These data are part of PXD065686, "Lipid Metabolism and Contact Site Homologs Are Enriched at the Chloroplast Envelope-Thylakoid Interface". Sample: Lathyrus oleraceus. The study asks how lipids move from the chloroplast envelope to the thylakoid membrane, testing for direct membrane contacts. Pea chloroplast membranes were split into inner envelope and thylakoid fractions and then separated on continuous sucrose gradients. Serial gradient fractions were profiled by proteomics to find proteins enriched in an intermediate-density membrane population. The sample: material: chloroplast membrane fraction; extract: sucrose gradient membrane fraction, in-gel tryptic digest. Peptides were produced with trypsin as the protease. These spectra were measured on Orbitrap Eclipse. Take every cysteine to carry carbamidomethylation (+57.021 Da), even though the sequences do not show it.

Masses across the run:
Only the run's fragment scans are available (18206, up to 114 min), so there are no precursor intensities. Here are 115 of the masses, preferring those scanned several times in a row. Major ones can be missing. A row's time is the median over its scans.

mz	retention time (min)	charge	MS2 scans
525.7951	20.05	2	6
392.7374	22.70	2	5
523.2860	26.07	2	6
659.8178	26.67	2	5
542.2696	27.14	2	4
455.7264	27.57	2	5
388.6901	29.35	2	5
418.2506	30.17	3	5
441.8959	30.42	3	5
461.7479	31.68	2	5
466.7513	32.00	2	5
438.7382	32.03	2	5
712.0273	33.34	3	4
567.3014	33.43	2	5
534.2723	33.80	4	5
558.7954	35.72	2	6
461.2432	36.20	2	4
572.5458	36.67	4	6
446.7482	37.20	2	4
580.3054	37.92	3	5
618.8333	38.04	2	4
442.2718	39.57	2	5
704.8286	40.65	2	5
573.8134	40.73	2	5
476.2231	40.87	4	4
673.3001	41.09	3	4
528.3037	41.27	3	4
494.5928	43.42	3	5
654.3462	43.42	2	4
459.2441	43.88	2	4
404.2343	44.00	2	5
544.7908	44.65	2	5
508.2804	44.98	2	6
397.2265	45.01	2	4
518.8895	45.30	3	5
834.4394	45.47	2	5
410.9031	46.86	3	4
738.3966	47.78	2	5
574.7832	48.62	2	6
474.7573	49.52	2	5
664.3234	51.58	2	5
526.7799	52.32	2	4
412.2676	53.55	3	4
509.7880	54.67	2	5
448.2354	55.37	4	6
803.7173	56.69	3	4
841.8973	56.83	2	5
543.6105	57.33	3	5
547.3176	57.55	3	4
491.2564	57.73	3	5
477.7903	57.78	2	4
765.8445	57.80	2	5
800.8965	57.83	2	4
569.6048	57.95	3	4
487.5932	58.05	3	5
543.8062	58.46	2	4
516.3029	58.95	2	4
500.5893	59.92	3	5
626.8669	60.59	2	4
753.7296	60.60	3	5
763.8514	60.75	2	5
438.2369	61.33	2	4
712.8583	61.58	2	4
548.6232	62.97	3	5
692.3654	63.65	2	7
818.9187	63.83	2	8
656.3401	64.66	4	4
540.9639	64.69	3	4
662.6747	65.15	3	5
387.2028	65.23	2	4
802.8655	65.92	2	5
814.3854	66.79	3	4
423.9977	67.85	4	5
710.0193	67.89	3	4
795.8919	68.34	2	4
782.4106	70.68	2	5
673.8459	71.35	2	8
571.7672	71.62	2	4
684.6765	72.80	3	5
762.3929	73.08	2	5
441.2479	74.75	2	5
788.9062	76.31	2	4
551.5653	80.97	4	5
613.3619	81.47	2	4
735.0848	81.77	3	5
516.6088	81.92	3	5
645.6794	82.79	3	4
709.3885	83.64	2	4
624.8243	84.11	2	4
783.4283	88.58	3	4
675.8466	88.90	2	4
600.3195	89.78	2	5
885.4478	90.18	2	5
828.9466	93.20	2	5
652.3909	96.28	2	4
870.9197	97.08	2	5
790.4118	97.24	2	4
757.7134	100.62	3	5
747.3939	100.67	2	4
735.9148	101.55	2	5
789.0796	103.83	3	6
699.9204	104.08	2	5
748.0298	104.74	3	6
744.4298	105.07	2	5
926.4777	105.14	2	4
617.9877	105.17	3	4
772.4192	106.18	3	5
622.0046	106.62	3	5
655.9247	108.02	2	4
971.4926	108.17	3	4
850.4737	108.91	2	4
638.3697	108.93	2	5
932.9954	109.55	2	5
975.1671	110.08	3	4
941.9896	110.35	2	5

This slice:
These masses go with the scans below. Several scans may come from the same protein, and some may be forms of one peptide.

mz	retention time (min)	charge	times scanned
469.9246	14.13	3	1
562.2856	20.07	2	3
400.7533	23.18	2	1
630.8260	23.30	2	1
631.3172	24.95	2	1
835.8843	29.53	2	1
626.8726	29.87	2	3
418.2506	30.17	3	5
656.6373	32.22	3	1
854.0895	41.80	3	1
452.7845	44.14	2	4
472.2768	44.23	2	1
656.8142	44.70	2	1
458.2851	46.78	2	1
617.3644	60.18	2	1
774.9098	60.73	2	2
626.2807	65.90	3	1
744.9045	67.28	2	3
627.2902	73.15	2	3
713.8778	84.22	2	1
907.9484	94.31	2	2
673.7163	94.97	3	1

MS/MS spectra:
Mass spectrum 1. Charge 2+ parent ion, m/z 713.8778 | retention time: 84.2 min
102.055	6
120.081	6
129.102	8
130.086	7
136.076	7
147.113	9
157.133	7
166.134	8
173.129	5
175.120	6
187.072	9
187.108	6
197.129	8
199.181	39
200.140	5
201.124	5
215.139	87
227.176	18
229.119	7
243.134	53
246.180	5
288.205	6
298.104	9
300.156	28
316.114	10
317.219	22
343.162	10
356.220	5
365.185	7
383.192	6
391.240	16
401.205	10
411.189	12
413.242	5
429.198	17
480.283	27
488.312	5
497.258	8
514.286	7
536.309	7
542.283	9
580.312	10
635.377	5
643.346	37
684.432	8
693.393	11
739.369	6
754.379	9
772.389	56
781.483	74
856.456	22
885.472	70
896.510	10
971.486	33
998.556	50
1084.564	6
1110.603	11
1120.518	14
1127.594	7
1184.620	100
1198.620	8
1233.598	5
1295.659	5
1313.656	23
Explained peaks:
- 102.06: imm E
- 129.10: y1-H2O+
- 130.09: y1-NH3+
- 136.08: imm Y
- 147.11: y1+
- 187.07: internal EG
- 215.14: a2+
- 243.13: b2+
- 298.10: internal EGE-H2O
- 300.16: b3+
- 316.11: internal EGE
- 317.22: y3+
- 356.22: internal ELL
- 401.21: a4+
- 411.19: b4-H2O+
- 413.24: internal GELL
- 429.20: b4+
- 480.28: y4+
- 514.29: a5+
- 542.28: b5+
- 643.35: y5+
- 754.38: y6-H2O+
- 772.39: y6+
- 885.47: y7+
- 998.56: y8+
- 1127.59: y9+
- 1184.62: y10+
- 1295.66: y11-H2O+
- 1313.66: y11+
Potential peptides:
1) LEGELLEYYGLK 99%
Source protein: Protein chup1 (KIW84_022918, A0A9D4YBM3)
Probable co-eluting peptide: IIAGTAANM[Oxidation]GIDVDPPVLEVK, charge 3, m/z 713.72; its peaks: b2+ 227.18, y2+ 246.18, y4+ 488.31, y6+ 684.43, y7+ 781.48, y8+ 896.51, y10+ 1110.60

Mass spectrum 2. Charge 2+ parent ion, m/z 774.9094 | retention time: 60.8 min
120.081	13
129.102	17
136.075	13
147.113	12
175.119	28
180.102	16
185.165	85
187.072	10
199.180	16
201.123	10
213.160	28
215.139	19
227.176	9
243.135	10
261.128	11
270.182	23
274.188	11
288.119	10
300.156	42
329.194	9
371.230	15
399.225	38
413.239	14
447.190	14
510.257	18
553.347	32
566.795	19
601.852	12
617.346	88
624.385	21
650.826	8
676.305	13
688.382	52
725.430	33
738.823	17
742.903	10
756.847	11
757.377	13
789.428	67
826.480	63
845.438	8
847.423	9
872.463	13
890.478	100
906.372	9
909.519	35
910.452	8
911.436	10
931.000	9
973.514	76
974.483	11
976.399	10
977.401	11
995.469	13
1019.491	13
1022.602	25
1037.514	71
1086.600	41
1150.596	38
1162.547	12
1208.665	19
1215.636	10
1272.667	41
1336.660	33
Explained peaks:
- 175.12: y1+
- 185.17: a2+
- 187.07: internal GE
- 213.16: b2+
- 215.14: internal EL-CO
- 243.14: internal EL
- 261.13: internal LM[Oxidation]
- 270.18: b3+
- 274.19: y2+
- 300.16: internal IGE
- 371.23: a4+
- 399.23: b4+
- 413.24: internal IGEL
- 447.19: internal GELM[Oxidation]
- 510.26: y9-H2O++
- 553.35: y5-CH4SO+
- 566.80: y10-H2O++
- 617.35: y5+
- 624.39: y6-CH4SO+
- 688.38: y6+
- 725.43: y7-CH4SO+
- 789.43: y7+
- 826.48: y8-CH4SO+
- 872.46: y8-H2O+
- 890.48: y8+
- 973.51: y9-CH4SO+
- 1037.51: y9+
- 1086.60: y10-CH4SO+
- 1150.60: y10+
- 1215.64: y11-CH4SO+
- 1272.67: y12-CH4SO+
- 1336.66: y12+
Potential peptides:
1) VIGELM[Oxidation]TTAPM[Oxidation]VVR 99%
Source protein: CBS domain-containing protein cbsx1 (KIW84_024927, A0A9D4YI27)

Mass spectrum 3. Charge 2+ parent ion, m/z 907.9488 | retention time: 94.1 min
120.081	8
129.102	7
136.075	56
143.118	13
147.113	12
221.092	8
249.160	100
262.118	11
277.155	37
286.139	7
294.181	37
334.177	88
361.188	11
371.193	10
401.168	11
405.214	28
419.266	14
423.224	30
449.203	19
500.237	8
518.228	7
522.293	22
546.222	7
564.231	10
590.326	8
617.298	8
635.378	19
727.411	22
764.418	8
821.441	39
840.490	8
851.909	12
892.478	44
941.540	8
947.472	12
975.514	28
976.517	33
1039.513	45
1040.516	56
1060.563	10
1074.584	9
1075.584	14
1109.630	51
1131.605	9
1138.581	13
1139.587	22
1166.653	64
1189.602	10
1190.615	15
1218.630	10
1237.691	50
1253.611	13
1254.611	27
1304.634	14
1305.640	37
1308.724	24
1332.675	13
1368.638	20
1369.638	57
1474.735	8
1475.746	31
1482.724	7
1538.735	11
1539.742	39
Explained peaks:
- 120.08: imm F
- 129.10: y1-H2O+
- 136.08: imm Y
- 147.11: y1+
- 221.09: internal YG
- 249.16: a2+
- 277.16: b2+
- 286.14: internal GLD
- 294.18: y2+
- 334.18: b3+
- 371.19: internal AGEL
- 401.17: internal GLDD
- 405.21: y3-H2O+
- 423.22: y3+
- 449.20: internal YGLD
- 522.29: y4+
- 635.38: y5+
- 764.42: y6+
- 821.44: y7+
- 892.48: y8+
- 975.51: y9-CH4SO+
- 976.52: y9-CH4SO+ isotope
- 1039.51: y9+
- 1040.52: y9+ isotope
- 1074.58: y10-CH4SO+
- 1138.58: y10+
- 1253.61: y11+
- 1304.63: y12-CH4SO+
- 1368.64: y12+
- 1474.74: y14-CH4SO+
- 1538.74: y14+
Potential peptides:
1) IYGLDDVM[Oxidation]AGELVEFK 99%
Source protein: ATP synthase subunit alpha, chloroplastic (atpA, P08215)

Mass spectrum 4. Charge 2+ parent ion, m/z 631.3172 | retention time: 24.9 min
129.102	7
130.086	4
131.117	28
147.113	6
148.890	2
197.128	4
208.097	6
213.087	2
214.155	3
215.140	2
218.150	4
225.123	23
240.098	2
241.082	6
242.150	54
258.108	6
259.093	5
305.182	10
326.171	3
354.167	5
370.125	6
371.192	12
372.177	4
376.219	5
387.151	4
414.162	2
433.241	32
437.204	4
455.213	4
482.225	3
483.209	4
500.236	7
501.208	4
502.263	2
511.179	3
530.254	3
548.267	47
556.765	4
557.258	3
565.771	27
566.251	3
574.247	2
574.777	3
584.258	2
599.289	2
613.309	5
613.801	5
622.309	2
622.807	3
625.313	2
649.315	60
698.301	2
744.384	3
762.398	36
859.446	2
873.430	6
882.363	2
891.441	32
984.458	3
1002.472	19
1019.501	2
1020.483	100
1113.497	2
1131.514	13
Explained peaks:
- 129.10: y1-H2O+
- 130.09: y1-NH3+
- 147.11: y1+
- 197.13: internal LT-H2O
- 214.16: a2+
- 215.14: internal LT
- 218.15: y2+
- 225.12: b2-NH3+
- 240.10: internal QE-H2O
- 241.08: internal EE-H2O
- 242.15: b2+
- 258.11: internal QE
- 259.09: internal EE
- 305.18: y3+
- 354.17: b3-NH3+
- 371.19: b3+
- 372.18: internal EEL
- 376.22: y4+
- 387.15: internal QEE
- 433.24: y5+
- 482.23: b4-H2O+
- 483.21: b4-NH3+
- 500.24: b4+
- 530.25: y6-H2O+
- 548.27: y6+
- 565.77: y11-H2O++
- 574.78: y11++
- 622.31: p-H2O++
- 622.81: p-NH3++
- 649.32: y7+
- 744.38: y8-H2O+
- 762.40: y8+
- 873.43: y9-H2O+
- 891.44: y9+
- 1002.47: y10-H2O+
- 1020.48: y10+
- 1131.51: y11-NH3+
Potential peptides:
1) LQEELTN[Deamidated]GASAK 99%
Source protein: Protein chup1 (KIW84_022918, A0A9D4YBM3)

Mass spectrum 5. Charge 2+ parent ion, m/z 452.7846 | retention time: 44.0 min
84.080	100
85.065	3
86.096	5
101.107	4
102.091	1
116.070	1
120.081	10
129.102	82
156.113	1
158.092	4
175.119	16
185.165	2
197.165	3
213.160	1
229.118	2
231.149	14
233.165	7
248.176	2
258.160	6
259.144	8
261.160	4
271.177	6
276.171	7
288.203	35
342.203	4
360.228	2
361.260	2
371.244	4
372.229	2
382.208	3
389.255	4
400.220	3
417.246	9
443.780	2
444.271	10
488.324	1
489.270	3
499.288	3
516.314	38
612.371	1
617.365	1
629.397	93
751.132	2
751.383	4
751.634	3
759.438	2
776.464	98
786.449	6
Explained peaks:
- 84.08: imm K-NH3
- 86.10: imm L/I
- 101.11: a1+
- 120.08: imm F
- 158.09: y1-NH3+
- 175.12: y1+
- 185.17: internal IV-CO
- 213.16: internal IV
- 229.12: internal VE
- 233.17: internal FI-CO
- 248.18: a2+
- 258.16: b2-H2O+
- 259.14: b2-NH3+
- 261.16: internal FI
- 271.18: y2-NH3+
- 276.17: b2+
- 288.20: y2+
- 342.20: internal IVE
- 360.23: internal FIV
- 361.26: a3+
- 371.24: b3-H2O+
- 372.23: b3-NH3+
- 389.26: b3+
- 400.22: y3-NH3+
- 417.25: y3+
- 443.78: p-H2O++
- 444.27: p-NH3++
- 488.32: b4+
- 489.27: internal FIVE
- 499.29: y4-NH3+
- 516.31: y4+
- 612.37: y5-NH3+
- 617.37: b5+
- 629.40: y5+
- 759.44: y6-NH3+
- 776.46: y6+
Potential peptides:
1) KFIVELR 99%
Source protein: ATP synthase subunit alpha, chloroplastic (atpA, P08215)

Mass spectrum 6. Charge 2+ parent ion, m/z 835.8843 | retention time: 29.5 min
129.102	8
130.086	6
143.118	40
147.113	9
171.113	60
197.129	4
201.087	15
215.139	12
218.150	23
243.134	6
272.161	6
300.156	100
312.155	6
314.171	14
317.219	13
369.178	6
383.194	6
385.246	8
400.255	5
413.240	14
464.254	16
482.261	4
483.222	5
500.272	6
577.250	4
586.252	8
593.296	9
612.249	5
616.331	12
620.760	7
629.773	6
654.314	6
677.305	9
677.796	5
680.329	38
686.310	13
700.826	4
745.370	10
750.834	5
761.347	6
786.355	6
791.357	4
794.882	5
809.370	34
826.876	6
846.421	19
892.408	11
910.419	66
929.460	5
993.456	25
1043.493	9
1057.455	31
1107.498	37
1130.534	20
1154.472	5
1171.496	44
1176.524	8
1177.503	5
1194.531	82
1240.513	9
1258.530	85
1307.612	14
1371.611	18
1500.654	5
Explained peaks:
- 129.10: y1-H2O+
- 130.09: y1-NH3+
- 143.12: a2+
- 147.11: y1+
- 171.11: b2+
- 201.09: internal AE
- 215.14: internal EL-CO
- 218.15: y2+
- 243.13: internal EL
- 272.16: a3+
- 300.16: b3+
- 314.17: internal AEL
- 317.22: y3+
- 385.25: a4+
- 400.26: y4-CH4SO+
- 413.24: b4+
- 464.25: y4+
- 482.26: b5-H2O+
- 500.27: b5+
- 577.25: y10-H2O++
- 586.25: y10++
- 593.30: y5+
- 616.33: y6-CH4SO+
- 620.76: y11-H2O++
- 629.77: y11++
- 654.31: y12-CH4SO++
- 677.31: y12-H2O++
- 677.80: y12-NH3++
- 680.33: y6+
- 686.31: y12++
- 745.37: y7-CH4SO+
- 750.83: y13++
- 761.35: b7+
- 786.36: y14++
- 791.36: y7-H2O+
- 809.37: y7+
- 826.88: p-H2O++
- 846.42: y8-CH4SO+
- 892.41: y8-H2O+
- 910.42: y8+
- 993.46: y9-CH4SO+
- 1057.46: y9+
- 1107.50: y10-CH4SO+
- 1154.47: y10-NH3+
- 1171.50: y10+
- 1194.53: y11-CH4SO+
- 1240.51: y11-H2O+
- 1258.53: y11+
- 1307.61: y12-CH4SO+
- 1371.61: y12+
- 1500.65: y13+
Potential peptides:
1) VAELSNM[Oxidation]TESEM[Oxidation]VAK 99%
Source protein: Protein chup1 (KIW84_022918, A0A9D4YBM3)

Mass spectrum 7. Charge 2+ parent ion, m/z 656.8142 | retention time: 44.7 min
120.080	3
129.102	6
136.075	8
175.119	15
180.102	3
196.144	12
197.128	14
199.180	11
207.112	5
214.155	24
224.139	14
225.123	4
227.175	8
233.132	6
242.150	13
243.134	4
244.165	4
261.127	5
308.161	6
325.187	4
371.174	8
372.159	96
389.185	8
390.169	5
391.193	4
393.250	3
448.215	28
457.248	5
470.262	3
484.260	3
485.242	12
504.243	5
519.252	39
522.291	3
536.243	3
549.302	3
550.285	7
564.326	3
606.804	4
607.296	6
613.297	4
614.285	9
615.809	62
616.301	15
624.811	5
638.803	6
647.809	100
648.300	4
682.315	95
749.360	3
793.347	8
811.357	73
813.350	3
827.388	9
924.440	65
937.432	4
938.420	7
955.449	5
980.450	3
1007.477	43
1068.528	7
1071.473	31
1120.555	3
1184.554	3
Explained peaks:
- 136.08: imm Y
- 175.12: y1+
- 214.16: a2+
- 224.14: b2-H2O+
- 225.12: b2-NH3+
- 233.13: internal LM[Oxidation]-CO
- 242.15: b2+
- 243.13: internal LE
- 261.13: internal LM[Oxidation]
- 325.19: b3-CH4SO+
- 371.17: b3-H2O+
- 372.16: b3-NH3+
- 389.19: b3+
- 390.17: internal M[Oxidation]LE
- 391.19: y3+
- 448.22: y4+
- 484.26: b4-H2O+
- 485.24: b4-NH3+
- 504.24: y9-CH4SO++
- 519.25: y5+
- 536.24: y9++
- 613.30: b5-H2O+
- 614.29: b5-NH3+
- 624.81: p-CH4SO++
- 647.81: p-H2O++
- 648.30: p-NH3++
- 682.32: y6+
- 793.35: y7-H2O+
- 811.36: y7+
- 924.44: y8+
- 1007.48: y9-CH4SO+
- 1071.47: y9+
- 1120.56: y10-CH4SO+
- 1184.55: y10+
Potential peptides:
1) QLM[Oxidation]LEYAGSER 99%
Source protein: Protein chup1 (KIW84_022918, A0A9D4YBM3)

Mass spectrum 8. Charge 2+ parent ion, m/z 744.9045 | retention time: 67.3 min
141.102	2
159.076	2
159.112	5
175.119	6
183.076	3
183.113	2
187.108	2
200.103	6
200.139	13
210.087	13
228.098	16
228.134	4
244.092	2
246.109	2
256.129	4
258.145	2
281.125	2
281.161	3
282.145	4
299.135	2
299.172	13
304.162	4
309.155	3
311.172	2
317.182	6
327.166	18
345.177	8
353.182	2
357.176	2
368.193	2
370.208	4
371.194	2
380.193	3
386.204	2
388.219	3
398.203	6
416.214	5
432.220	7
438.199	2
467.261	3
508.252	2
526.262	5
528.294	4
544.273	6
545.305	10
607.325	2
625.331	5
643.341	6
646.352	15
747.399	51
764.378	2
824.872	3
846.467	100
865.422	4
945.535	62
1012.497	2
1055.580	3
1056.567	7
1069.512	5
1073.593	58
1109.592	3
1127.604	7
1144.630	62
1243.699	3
Explained peaks:
- 159.08: b2+
- 159.11: internal SV-CO
- 175.12: y1+
- 187.11: internal SV
- 200.10: internal AQ
- 200.14: internal QV-CO
- 228.10: b3-H2O+
- 228.13: internal QV
- 246.11: b3+
- 258.15: internal SVA
- 299.17: internal VAQ
- 304.16: y2+
- 317.18: a4+
- 327.17: b4-H2O+
- 345.18: b4+
- 353.18: internal LQE-H2O
- 371.19: internal LQE
- 386.20: internal SVAQ
- 388.22: a5+
- 398.20: b5-H2O+
- 416.21: b5+
- 432.22: y3+
- 526.26: b6-H2O+
- 528.29: y9-H2O++
- 544.27: b6+
- 545.31: y4+
- 625.33: b7-H2O+
- 643.34: b7+
- 646.35: y5+
- 747.40: y6+
- 846.47: y7+
- 945.54: y8+
- 1055.58: y9-H2O+
- 1056.57: y9-NH3+
- 1073.59: y9+
- 1127.60: y10-NH3+
- 1144.63: y10+
- 1243.70: y11+
Potential peptides:
1) ASSVAQVVTTLQER 99%
Source protein: ATP synthase subunit alpha, chloroplastic (atpA, P08215)

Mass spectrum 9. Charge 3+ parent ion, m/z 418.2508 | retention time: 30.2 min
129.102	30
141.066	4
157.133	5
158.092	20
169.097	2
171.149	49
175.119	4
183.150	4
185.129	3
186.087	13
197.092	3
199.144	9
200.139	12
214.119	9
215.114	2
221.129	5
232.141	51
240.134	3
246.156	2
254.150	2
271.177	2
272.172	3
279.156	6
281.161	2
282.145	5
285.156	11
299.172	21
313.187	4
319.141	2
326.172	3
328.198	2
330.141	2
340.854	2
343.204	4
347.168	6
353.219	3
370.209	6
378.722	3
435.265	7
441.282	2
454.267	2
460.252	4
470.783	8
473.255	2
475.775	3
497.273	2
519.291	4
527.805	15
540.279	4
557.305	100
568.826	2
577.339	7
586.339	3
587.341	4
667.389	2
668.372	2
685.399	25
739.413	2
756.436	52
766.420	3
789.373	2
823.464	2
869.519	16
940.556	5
Explained peaks:
- 157.13: internal AL-CO
- 158.09: y1-NH3+
- 171.15: a2+
- 175.12: y1+
- 185.13: internal AL
- 186.09: internal NA
- 199.14: b2+
- 200.14: internal AK
- 214.12: internal VN
- 215.11: y2-NH3+
- 232.14: y2+
- 279.16: y5++
- 285.16: internal VNA
- 299.17: internal NAL
- 313.19: b3+
- 326.17: internal PID
- 330.14: y3-NH3+
- 343.20: y6++
- 347.17: y3+
- 370.21: y7-NH3++
- 378.72: y7++
- 435.27: y8++
- 454.27: internal KPID
- 460.25: y4+
- 470.78: y9++
- 519.29: y10-NH3++
- 527.81: y10++
- 540.28: y5-NH3+
- 557.31: y5+
- 568.83: y11-NH3++
- 577.34: y11++
- 667.39: y6-H2O+
- 668.37: y6-NH3+
- 685.40: y6+
- 739.41: y7-NH3+
- 756.44: y7+
- 869.52: y8+
- 940.56: y9+
Potential peptides:
1) VVNALAKPIDGR 99%
Source protein: ATP synthase subunit alpha, chloroplastic (atpA, P08215)

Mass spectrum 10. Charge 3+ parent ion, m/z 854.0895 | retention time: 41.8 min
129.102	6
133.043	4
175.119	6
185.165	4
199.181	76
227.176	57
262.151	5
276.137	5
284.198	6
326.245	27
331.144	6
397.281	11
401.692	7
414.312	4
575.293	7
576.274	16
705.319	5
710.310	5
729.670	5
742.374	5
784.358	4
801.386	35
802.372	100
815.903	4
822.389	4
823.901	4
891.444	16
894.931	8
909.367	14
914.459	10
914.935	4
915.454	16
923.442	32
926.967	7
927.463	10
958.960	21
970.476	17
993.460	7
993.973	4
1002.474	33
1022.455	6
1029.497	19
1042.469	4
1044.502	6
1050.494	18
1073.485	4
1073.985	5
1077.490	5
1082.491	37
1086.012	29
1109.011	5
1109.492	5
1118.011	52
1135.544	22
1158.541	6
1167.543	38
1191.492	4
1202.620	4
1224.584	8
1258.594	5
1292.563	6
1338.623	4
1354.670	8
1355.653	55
Explained peaks:
- 133.04: imm C(cam)
- 175.12: y1+
- 199.18: a2+
- 227.18: b2+
- 262.15: y2+
- 276.14: internal M[Oxidation]K
- 284.20: internal IVA
- 326.25: b3+
- 331.14: internal VAC
- 397.28: b4+
- 401.69: y7++
- 576.27: y5+
- 705.32: y6+
- 742.37: y13++
- 784.36: y7-H2O+
- 802.37: y7+
- 815.90: y14++
- 891.44: y17-CH4SO++
- 894.93: y16++
- 914.94: y17-NH3++
- 915.45: y8+
- 923.44: y17++
- 926.97: y18-CH4SO++
- 927.46: y18-CH4SO++ isotope
- 958.96: y18++
- 970.48: y19-CH4SO++
- 1002.47: y19++
- 1029.50: y9+
- 1050.49: y20-CH4SO++
- 1073.49: y20-H2O++
- 1073.99: y20-NH3++
- 1082.49: y20++
- 1086.01: y21-CH4SO++
- 1109.01: y21-H2O++
- 1109.49: y21-NH3++
- 1118.01: y21++
- 1135.54: y22-CH4SO++
- 1158.54: y22-H2O++
- 1167.54: y22++
- 1258.59: y11+
- 1338.62: y12-NH3+
- 1355.65: y12+
Potential peptides:
1) IIVACSAGGTM[Oxidation]KPTQNLPEGQQ[Deamidated]SR 55%
2) IIVACSAGGTM[Oxidation]KPTQNLPEGQ[Deamidated]QSR 40%
Localization is not certain.
Source protein: Rhodanese domain-containing protein (KIW84_052314, A0A9D4WPK6)

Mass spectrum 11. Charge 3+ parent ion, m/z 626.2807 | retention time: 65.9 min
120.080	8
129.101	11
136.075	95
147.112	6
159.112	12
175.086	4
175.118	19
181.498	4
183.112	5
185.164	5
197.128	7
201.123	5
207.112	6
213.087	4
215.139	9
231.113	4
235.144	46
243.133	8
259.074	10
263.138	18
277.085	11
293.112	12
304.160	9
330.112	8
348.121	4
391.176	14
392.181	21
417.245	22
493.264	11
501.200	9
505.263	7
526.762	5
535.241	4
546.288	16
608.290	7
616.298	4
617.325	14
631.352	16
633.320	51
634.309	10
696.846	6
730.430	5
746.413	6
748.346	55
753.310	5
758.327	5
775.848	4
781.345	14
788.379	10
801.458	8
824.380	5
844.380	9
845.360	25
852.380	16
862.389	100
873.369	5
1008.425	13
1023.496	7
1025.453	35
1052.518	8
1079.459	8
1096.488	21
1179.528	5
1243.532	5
Explained peaks:
- 136.08: imm Y
- 175.12: y1+
- 215.14: internal EI-CO
- 235.14: a2+
- 243.13: internal EI
- 259.07: internal EM[Oxidation]-H2O
- 263.14: b2+
- 277.09: internal EM[Oxidation]
- 293.11: internal YE
- 304.16: y2+
- 330.11: internal EM[Oxidation]A-H2O
- 348.12: internal EM[Oxidation]A
- 392.18: b3+
- 417.25: y3+
- 505.26: b4+
- 535.24: internal YEIE
- 546.29: y4+
- 616.30: b5-H2O+
- 633.32: y5+
- 634.31: b5+
- 748.35: y6+
- 781.35: b6+
- 788.38: b7-CH4SO+
- 824.38: a7+
- 844.38: y7-H2O+
- 845.36: y7-NH3+
- 852.38: b7+
- 862.39: y7+
- 1008.43: y8-NH3+
- 1025.45: y8+
- 1079.46: y9-NH3+
- 1096.49: y9+
- 1179.53: y10-CH4SO+
- 1243.53: y10+
Potential peptides:
1) VYEIEM[Oxidation]AYNDSELER 99%
Source protein: Protein chup1 (KIW84_022918, A0A9D4YBM3)

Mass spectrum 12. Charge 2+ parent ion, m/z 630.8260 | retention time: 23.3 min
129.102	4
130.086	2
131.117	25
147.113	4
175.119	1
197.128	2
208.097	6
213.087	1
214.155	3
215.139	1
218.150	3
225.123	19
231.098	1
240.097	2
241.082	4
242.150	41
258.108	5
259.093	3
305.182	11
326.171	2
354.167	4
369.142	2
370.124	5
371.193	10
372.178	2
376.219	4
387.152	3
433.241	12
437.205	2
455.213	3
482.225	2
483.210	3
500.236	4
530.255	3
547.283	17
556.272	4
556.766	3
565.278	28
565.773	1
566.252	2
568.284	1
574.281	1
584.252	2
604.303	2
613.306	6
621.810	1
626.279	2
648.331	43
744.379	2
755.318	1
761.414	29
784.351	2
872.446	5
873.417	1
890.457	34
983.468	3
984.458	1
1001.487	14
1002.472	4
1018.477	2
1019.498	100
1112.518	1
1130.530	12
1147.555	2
Relative to scan 4, the neutral mass is about 0.98 Da lighter. Recurring here: scan 4's b2+, b3+, b4+, y1+, y2+, y3+, y4+ and y5+. Moved by the same mass: scan 4's y6+ to 547.28, y7+ to 648.33, y8+ to 761.41, y9+ to 890.46, y10+ to 1019.50.
Explained peaks:
- 129.10: y1-H2O+
- 130.09: y1-NH3+
- 147.11: y1+
- 197.13: internal LT-H2O
- 214.16: a2+
- 215.14: internal LT
- 218.15: y2+
- 225.12: b2-NH3+
- 231.10: internal EE-CO
- 240.10: internal QE-H2O
- 241.08: internal EE-H2O
- 242.15: b2+
- 258.11: internal QE
- 259.09: internal EE
- 305.18: y3+
- 354.17: b3-NH3+
- 369.14: internal QEE-H2O
- 371.19: b3+
- 372.18: internal EEL
- 376.22: y4+
- 387.15: internal QEE
- 433.24: y5+
- 482.23: b4-H2O+
- 483.21: b4-NH3+
- 500.24: b4+
- 530.26: y6-NH3+
- 547.28: y6+
- 565.28: y11-H2O++
- 565.77: y11-NH3++
- 574.28: y11++
- 648.33: y7+
- 761.41: y8+
- 872.45: y9-H2O+
- 890.46: y9+
- 1001.49: y10-H2O+
- 1002.47: y10-NH3+
- 1019.50: y10+
- 1130.53: y11-NH3+
- 1147.56: y11+
Potential peptides:
1) LQEELTNGASAK 99%
Source protein: Protein chup1 (KIW84_022918, A0A9D4YBM3)

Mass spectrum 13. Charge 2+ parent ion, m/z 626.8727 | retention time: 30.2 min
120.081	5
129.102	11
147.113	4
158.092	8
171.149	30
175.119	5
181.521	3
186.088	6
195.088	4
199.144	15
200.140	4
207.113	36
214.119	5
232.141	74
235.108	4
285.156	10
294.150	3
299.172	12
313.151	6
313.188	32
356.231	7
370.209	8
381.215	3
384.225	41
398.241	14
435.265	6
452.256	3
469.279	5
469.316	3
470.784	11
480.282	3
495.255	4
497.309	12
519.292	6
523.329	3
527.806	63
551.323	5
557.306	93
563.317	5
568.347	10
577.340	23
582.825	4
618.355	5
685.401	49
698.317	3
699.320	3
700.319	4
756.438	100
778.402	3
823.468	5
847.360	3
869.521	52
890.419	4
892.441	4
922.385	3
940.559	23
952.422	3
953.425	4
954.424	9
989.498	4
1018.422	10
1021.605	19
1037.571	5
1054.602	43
Same neutral mass as scan 9, at another charge and at about the same time. Recurring here: that scan's y6+, y7+, y8+, y8++, y9+, y9++, y10++ and y11++.
Explained peaks:
- 158.09: y1-NH3+
- 171.15: a2+
- 175.12: y1+
- 186.09: internal NA
- 199.14: b2+
- 200.14: internal AK
- 214.12: internal VN
- 232.14: y2+
- 285.16: internal VNA
- 299.17: internal NAL
- 313.19: b3+
- 356.23: a4+
- 370.21: y7-NH3++
- 384.23: b4+
- 398.24: internal VNAL
- 435.27: y8++
- 469.32: a5+
- 470.78: y9++
- 480.28: b5-NH3+
- 497.31: b5+
- 519.29: y10-NH3++
- 527.81: y10++
- 551.32: b6-NH3+
- 557.31: y5+
- 568.35: b6+
- 577.34: y11++
- 618.36: p-NH3++
- 685.40: y6+
- 756.44: y7+
- 869.52: y8+
- 940.56: y9+
- 1021.61: b10+
- 1037.57: y10-NH3+
- 1054.60: y10+
Potential peptides:
1) VVNALAKPIDGR 99%
Source protein: ATP synthase subunit alpha, chloroplastic (atpA, P08215)

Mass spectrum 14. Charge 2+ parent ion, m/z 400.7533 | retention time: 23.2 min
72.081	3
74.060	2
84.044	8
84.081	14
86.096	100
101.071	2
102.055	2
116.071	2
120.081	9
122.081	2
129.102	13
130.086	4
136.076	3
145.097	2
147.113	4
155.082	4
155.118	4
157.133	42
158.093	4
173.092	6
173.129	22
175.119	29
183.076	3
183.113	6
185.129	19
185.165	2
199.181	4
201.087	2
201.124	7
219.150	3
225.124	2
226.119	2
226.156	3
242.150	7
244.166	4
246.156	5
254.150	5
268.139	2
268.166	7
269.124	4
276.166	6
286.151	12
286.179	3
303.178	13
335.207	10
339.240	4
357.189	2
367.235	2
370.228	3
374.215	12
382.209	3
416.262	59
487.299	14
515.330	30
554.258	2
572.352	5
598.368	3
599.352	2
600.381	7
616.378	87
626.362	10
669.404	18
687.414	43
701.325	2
Explained peaks:
- 72.08: imm V
- 74.06: imm T
- 84.04: imm Q-NH3
- 86.10: imm L/I
- 101.07: imm Q
- 145.10: internal AT-CO
- 155.08: internal AT-H2O
- 157.13: a2+
- 158.09: y1-NH3+
- 173.09: internal AT
- 173.13: internal TV-CO
- 175.12: y1+
- 183.11: internal TV-H2O
- 185.13: b2+
- 201.12: internal TV
- 242.15: internal IQ
- 268.17: b3-H2O+
- 286.15: y2-NH3+
- 286.18: b3+
- 303.18: y2+
- 335.21: y6-H2O++
- 367.24: b4-H2O+
- 416.26: y3+
- 515.33: y4+
- 598.37: y5-H2O+
- 599.35: y5-NH3+
- 616.38: y5+
- 669.40: y6-H2O+
- 687.41: y6+
Potential peptides:
1) LATVIQR 99%
Source protein: Protein ACTIVITY OF BC1 COMPLEX KINASE 8 (KIW84_052102, A0A9D4WR81)

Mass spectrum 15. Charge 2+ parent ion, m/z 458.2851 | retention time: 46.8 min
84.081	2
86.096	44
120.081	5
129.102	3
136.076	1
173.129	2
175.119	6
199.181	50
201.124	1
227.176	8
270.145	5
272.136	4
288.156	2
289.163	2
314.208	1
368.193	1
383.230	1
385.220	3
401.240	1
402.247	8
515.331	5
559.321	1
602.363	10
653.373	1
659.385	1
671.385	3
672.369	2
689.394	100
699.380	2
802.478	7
Explained peaks:
- 86.10: imm L/I
- 173.13: internal IS-CO
- 175.12: y1+
- 199.18: a2+
- 201.12: internal IS
- 227.18: b2+
- 270.15: internal ISS-H2O
- 272.14: y2-NH3+
- 288.16: internal ISS
- 289.16: y2+
- 314.21: b3+
- 383.23: b4-H2O+
- 385.22: y3-NH3+
- 401.24: b4+
- 402.25: y3+
- 515.33: y4+
- 602.36: y5+
- 671.39: y6-H2O+
- 672.37: y6-NH3+
- 689.39: y6+
- 802.48: y7+
Potential peptides:
1) LISSIINR 99%
Source protein: Protein chup1 (KIW84_022918, A0A9D4YBM3)

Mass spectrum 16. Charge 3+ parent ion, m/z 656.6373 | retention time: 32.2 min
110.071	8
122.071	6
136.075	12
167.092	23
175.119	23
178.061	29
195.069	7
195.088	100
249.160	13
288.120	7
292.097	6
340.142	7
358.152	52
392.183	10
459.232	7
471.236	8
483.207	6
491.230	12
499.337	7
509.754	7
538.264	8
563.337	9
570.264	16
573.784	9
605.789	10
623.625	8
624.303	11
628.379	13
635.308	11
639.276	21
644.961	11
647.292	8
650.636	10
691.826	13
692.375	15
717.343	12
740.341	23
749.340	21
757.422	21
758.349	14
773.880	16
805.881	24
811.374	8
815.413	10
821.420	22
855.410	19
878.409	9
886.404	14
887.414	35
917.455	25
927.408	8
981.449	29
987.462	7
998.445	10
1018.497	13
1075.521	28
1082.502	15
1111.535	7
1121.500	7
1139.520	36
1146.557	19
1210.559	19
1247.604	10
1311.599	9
Explained peaks: -
Potential peptides: none found

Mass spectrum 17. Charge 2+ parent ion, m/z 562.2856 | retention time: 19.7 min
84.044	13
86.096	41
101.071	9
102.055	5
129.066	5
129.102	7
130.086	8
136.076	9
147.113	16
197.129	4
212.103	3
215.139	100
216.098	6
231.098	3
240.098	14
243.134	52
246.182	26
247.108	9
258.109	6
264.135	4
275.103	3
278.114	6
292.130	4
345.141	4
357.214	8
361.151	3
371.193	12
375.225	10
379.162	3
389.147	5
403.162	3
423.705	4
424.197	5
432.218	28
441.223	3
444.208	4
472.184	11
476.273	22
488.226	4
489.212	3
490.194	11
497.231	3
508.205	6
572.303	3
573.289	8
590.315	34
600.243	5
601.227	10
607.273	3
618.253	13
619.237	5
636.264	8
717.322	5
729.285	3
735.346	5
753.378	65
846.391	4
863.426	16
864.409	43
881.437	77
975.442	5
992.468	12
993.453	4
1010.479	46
Explained peaks:
- 84.04: imm E-H2O
- 86.10: imm L/I
- 101.07: imm Q
- 102.06: imm E
- 129.10: y1-H2O+
- 130.09: y1-NH3+
- 136.08: imm Y
- 147.11: y1+
- 215.14: a2+
- 216.10: internal NT
- 231.10: internal TE
- 240.10: internal EQ-H2O
- 243.13: b2+
- 246.18: y2+
- 258.11: internal EQ
- 264.14: internal QY-CO
- 278.11: internal YN
- 292.13: internal QY
- 345.14: internal NTE
- 357.21: y3-H2O+
- 361.15: internal YNT-H2O
- 371.19: b3+
- 375.23: y3+
- 379.16: internal YNT
- 432.22: y7-H2O++
- 441.22: y7++
- 444.21: internal NTEV
- 476.27: y4+
- 497.23: y8-NH3++
- 508.21: internal YNTE
- 572.30: y5-H2O+
- 573.29: y5-NH3+
- 590.32: y5+
- 753.38: y6+
- 863.43: y7-H2O+
- 864.41: y7-NH3+
- 881.44: y7+
- 992.47: y8-H2O+
- 993.45: y8-NH3+
- 1010.48: y8+
Potential peptides:
1) IEQYNTEVK 99%
Source protein: ATP synthase subunit alpha, chloroplastic (atpA, P08215)

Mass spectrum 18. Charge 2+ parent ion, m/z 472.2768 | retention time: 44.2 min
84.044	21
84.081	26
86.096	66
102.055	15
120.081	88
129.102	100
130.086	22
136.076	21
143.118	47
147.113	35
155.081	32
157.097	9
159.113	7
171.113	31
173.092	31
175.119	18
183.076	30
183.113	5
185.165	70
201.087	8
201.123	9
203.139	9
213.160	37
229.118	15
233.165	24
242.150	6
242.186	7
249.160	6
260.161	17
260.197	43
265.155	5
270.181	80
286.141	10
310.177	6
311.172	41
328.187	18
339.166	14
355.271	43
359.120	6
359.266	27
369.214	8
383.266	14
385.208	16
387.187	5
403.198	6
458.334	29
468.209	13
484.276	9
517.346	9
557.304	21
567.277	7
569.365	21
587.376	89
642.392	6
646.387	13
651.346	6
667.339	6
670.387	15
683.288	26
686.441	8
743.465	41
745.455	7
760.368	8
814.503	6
Explained peaks:
- 84.04: imm E-H2O
- 84.08: imm K-NH3
- 86.10: imm L/I
- 102.06: a1+
- 129.10: y1-H2O+
- 130.09: y1-NH3+
- 147.11: y1+
- 173.09: a2+
- 183.08: b2-H2O+
- 201.09: b2+
- 242.19: y2-H2O+
- 260.20: y2+
- 286.14: internal GVE
- 310.18: internal VEV-H2O
- 328.19: internal VEV
- 339.17: b4-H2O+
- 359.27: y3+
- 385.21: internal GVEV
- 458.33: y4+
- 468.21: b5-H2O+
- 567.28: b6-H2O+
- 569.37: y5-H2O+
- 587.38: y5+
- 686.44: y6+
- 743.47: y7+
- 814.50: y8+
Potential peptides:
1) EAGVEVVLK 99%
Source protein: Protein ACTIVITY OF BC1 COMPLEX KINASE 8 (KIW84_052102, A0A9D4WR81)

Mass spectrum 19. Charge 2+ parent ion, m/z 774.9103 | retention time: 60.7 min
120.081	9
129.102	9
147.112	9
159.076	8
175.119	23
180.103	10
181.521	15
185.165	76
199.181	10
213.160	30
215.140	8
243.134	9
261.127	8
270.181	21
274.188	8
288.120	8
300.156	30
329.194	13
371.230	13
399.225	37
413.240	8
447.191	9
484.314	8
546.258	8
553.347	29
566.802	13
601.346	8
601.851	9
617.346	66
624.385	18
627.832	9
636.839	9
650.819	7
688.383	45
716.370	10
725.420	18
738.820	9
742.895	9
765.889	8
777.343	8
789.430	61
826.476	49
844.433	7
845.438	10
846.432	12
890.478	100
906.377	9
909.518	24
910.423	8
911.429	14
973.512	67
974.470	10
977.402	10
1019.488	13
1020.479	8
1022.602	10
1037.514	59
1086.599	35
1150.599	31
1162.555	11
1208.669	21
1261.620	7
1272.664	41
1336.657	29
The same precursor as scan 2 and at about the same time. Shared peaks include scan 2's y2+, y5+, y6+, y7+, y8+, y9+, y10+ and y12+.
Explained peaks:
- 175.12: y1+
- 185.17: a2+
- 213.16: b2+
- 215.14: internal EL-CO
- 243.13: internal EL
- 261.13: internal LM[Oxidation]
- 270.18: b3+
- 274.19: y2+
- 300.16: internal IGE
- 371.23: a4+
- 399.23: b4+
- 413.24: internal IGEL
- 447.19: internal GELM[Oxidation]
- 553.35: y5-CH4SO+
- 566.80: y10-H2O++
- 617.35: y5+
- 624.39: y6-CH4SO+
- 688.38: y6+
- 716.37: y13-H2O++
- 789.43: y7+
- 826.48: y8-CH4SO+
- 890.48: y8+
- 973.51: y9-CH4SO+
- 1020.48: y9-NH3+
- 1037.51: y9+
- 1086.60: y10-CH4SO+
- 1150.60: y10+
- 1261.62: y11-H2O+
- 1272.66: y12-CH4SO+
- 1336.66: y12+
Potential peptides:
1) VIGELM[Oxidation]TTAPM[Oxidation]VVR 99%
Source protein: CBS domain-containing protein cbsx1 (KIW84_024927, A0A9D4YI27)

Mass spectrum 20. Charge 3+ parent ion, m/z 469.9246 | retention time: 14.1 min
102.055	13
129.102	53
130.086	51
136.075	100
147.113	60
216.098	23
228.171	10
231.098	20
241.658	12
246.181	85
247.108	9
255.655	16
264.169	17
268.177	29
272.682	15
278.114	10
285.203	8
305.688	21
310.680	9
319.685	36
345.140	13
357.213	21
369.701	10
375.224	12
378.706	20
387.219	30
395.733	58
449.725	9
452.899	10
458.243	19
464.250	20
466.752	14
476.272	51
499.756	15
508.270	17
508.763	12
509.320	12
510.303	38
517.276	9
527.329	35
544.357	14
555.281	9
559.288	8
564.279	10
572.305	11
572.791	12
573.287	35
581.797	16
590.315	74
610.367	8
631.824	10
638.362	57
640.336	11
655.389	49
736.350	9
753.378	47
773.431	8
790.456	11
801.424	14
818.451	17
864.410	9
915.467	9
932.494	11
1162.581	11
Compared with scan 17, the neutral mass is about 284.20 Da heavier. Recurring here: scan 17's y1+, y2+, y3+, y4+, y5+ and y6+. Shifted by that mass: that scan's b2+ to 527.33 (b4+ here), b3+ to 655.39 (b5+ here).
Explained peaks:
- 102.06: imm E
- 129.10: y1-H2O+
- 130.09: y1-NH3+
- 136.08: imm Y
- 147.11: y1+
- 216.10: internal NT
- 228.17: y2-H2O+
- 231.10: internal TE
- 246.18: y2+
- 255.66: b4-NH3++
- 264.17: b4++
- 268.18: b2-NH3+
- 278.11: internal YN
- 285.20: b2+
- 319.69: b5-NH3++
- 345.14: internal NTE
- 357.21: y3-H2O+
- 375.22: y3+
- 458.24: b7-NH3++
- 464.25: p-NH3+++
- 466.75: b7++
- 476.27: y4+
- 508.27: b8-H2O++
- 508.76: b8-NH3++
- 509.32: b4-H2O+
- 510.30: b4-NH3+
- 517.28: b8++
- 527.33: b4+
- 572.31: y5-H2O+
- 572.79: b9-H2O++
- 573.29: y5-NH3+
- 581.80: b9++
- 590.32: y5+
- 631.82: y10-NH3++
- 638.36: b5-NH3+
- 640.34: y10++
- 655.39: b5+
- 736.35: y6-NH3+
- 753.38: y6+
- 790.46: a6+
- 801.42: b6-NH3+
- 818.45: b6+
- 864.41: y7-NH3+
- 915.47: b7-NH3+
- 932.49: b7+
- 1162.58: b9+
Potential peptides:
1) KRIEQYNTEVK 99%
Source protein: ATP synthase subunit alpha, chloroplastic (atpA, P08215)

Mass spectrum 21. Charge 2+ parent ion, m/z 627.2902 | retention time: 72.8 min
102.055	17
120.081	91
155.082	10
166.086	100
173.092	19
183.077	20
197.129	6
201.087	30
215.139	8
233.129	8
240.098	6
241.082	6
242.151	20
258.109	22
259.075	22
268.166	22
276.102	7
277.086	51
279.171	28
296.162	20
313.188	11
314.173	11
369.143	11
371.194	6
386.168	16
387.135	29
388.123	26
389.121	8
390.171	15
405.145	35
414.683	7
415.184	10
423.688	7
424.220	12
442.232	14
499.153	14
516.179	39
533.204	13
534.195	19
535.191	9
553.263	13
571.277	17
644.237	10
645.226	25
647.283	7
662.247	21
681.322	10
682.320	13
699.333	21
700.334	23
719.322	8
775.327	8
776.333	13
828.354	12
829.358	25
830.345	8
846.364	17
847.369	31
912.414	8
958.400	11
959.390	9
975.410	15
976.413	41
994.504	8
Explained peaks:
- 102.06: a1+
- 120.08: imm F
- 166.09: y1+
- 173.09: a2+
- 183.08: b2-H2O+
- 201.09: b2+
- 279.17: y2+
- 296.16: b3-H2O+
- 313.19: internal AIQ
- 314.17: b3+
- 371.19: internal IQE
- 386.17: internal QEQ
- 387.14: internal EQM[Oxidation]-H2O
- 390.17: internal M[Oxidation]EL
- 405.15: internal EQM[Oxidation]
- 424.22: b4-H2O+
- 442.23: b4+
- 533.20: internal QEQM[Oxidation]
- 553.26: b5-H2O+
- 571.28: b5+
- 681.32: b6-H2O+
- 699.33: b6+
- 828.35: b7-H2O+
- 846.36: b7+
- 975.41: b8+
Potential peptides:
1) EAIQEQM[Oxidation]ELF 99%
Source protein: ATP synthase subunit alpha, chloroplastic (atpA, P08215)

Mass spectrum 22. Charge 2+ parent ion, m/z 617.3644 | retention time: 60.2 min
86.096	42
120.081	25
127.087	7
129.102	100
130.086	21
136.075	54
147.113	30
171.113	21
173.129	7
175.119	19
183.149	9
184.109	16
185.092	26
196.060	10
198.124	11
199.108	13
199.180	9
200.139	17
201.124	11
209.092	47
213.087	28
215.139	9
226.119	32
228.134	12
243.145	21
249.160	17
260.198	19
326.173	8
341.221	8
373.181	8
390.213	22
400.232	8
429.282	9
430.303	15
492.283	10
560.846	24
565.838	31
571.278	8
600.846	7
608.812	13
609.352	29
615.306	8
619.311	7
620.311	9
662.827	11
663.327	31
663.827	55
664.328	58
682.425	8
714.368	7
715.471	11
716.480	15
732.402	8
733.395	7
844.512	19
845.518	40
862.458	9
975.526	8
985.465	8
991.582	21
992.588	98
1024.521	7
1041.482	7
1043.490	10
Explained peaks:
- 86.10: imm L/I
- 120.08: imm F
- 129.10: y1-H2O+
- 130.09: y1-NH3+
- 147.11: y1+
- 226.12: b2-NH3+
- 243.15: b2+
- 260.20: y2+
- 390.21: b3+
- 430.30: y4+
- 715.47: y7+
- 844.51: y8+
- 991.58: y9+
Potential peptides:
1) NKFETAIGILK 99%
Source protein: ATP synthase 24 kDa subunit, mitochondrial (KIW84_071369, A0A9D4VI41)

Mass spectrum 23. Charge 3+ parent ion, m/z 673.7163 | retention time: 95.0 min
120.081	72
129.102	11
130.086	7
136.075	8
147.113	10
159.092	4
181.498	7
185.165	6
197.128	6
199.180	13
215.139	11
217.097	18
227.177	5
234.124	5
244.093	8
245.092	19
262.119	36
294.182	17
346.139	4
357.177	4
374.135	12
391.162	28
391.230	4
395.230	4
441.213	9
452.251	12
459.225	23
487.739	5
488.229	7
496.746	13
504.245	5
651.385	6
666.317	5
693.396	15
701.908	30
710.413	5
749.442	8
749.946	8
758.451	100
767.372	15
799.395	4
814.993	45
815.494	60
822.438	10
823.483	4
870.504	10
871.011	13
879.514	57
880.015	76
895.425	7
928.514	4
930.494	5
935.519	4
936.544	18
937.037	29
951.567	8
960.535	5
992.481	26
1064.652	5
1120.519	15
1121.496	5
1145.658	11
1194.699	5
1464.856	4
Explained peaks:
- 120.08: imm F
- 129.10: y1-H2O+
- 130.09: y1-NH3+
- 147.11: y1+
- 197.13: internal IT-H2O
- 199.18: internal II-CO
- 215.14: internal IT
- 227.18: internal II
- 234.12: a2+
- 244.09: internal NE
- 245.09: b2-NH3+
- 262.12: b2+
- 294.18: y2+
- 357.18: internal NEI
- 374.14: b3-NH3+
- 391.16: b3+
- 395.23: y3+
- 452.25: y4+
- 504.25: b4+
- 651.39: y12++
- 693.40: y7+
- 701.91: y13++
- 749.44: y14-H2O++
- 749.95: y14-H2O++ isotope
- 758.45: y14++
- 814.99: y15++
- 815.49: y15++ isotope
- 822.44: y8+
- 870.50: y16-H2O++
- 871.01: y16-H2O++ isotope
- 879.51: y16++
- 880.02: y16++ isotope
- 935.52: y9+
- 936.54: y17++
- 1145.66: y11+
Potential peptides:
1) FNEIITRPLLEGALGTFK 99%
Source protein: 6,7-dimethyl-8-ribityllumazine synthase (KIW84_072245, A0A9D4ZWX6)
Probable co-eluting peptide: IVIGLFGDDVPQTTENFR, charge 3, m/z 674.35; its peaks: y5+ 666.32, y6+ 767.37, y7+ 895.43, b9+ 930.49, y8+ 992.48

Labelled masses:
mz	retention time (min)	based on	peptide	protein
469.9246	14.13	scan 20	KRIEQYNTEVK	atpA
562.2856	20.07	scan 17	IEQYNTEVK	atpA
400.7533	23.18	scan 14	LATVIQR	Protein ACTIVITY OF BC1 COMPLEX KINASE 8 (A0A9D4WR81)
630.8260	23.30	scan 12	LQEELTNGASAK	Protein chup1 (A0A9D4YBM3)
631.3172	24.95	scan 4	LQEELTN[Deamidated]GASAK	Protein chup1 (A0A9D4YBM3)
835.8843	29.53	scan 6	VAELSNM[Oxidation]TESEM[Oxidation]VAK	Protein chup1 (A0A9D4YBM3)
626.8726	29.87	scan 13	VVNALAKPIDGR	atpA
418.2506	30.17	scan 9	VVNALAKPIDGR	atpA
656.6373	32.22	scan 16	unknown	-
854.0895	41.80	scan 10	IIVACSAGGTM[Oxidation]KPTQNLPEGQQ[Deamidated]SR (site uncertain)	Rhodanese domain-containing protein (A0A9D4WPK6)
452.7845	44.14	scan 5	KFIVELR	atpA
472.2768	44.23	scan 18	EAGVEVVLK	Protein ACTIVITY OF BC1 COMPLEX KINASE 8 (A0A9D4WR81)
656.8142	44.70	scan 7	QLM[Oxidation]LEYAGSER	Protein chup1 (A0A9D4YBM3)
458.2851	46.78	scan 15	LISSIINR	Protein chup1 (A0A9D4YBM3)
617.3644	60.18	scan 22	NKFETAIGILK	ATP synthase 24 kDa subunit, mitochondrial (A0A9D4VI41)
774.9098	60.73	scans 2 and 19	VIGELM[Oxidation]TTAPM[Oxidation]VVR	CBS domain-containing protein cbsx1 (A0A9D4YI27)
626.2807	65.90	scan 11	VYEIEM[Oxidation]AYNDSELER	Protein chup1 (A0A9D4YBM3)
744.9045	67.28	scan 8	ASSVAQVVTTLQER	atpA
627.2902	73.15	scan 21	EAIQEQM[Oxidation]ELF	atpA
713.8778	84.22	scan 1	LEGELLEYYGLK	Protein chup1 (A0A9D4YBM3)
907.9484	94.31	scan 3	IYGLDDVM[Oxidation]AGELVEFK	atpA
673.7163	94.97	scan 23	FNEIITRPLLEGALGTFK	6,7-dimethyl-8-ribityllumazine synthase (A0A9D4ZWX6)

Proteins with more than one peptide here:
- Scans 1, 4, 6, 7, 11, 12 and 15: 6 peptides of Protein chup1 (KIW84_022918, A0A9D4YBM3). These scans cover residues 74-81, 118-132, 147-158, 195-206, 300-314 and 390-400 of its 988 residues.
- Scans 3, 5, 8, 9, 13, 17, 20 and 21: 7 peptides of ATP synthase subunit alpha, chloroplastic (atpA, P08215). These scans cover residues 15-25, 42-57, 108-119, 203-216, 456-462 and 492-501 of its 501 residues.
- Scans 14 and 18: 2 peptides of Protein ACTIVITY OF BC1 COMPLEX KINASE 8 (KIW84_052102, A0A9D4WR81). These scans cover residues 614-622 and 648-654 of its 743 residues.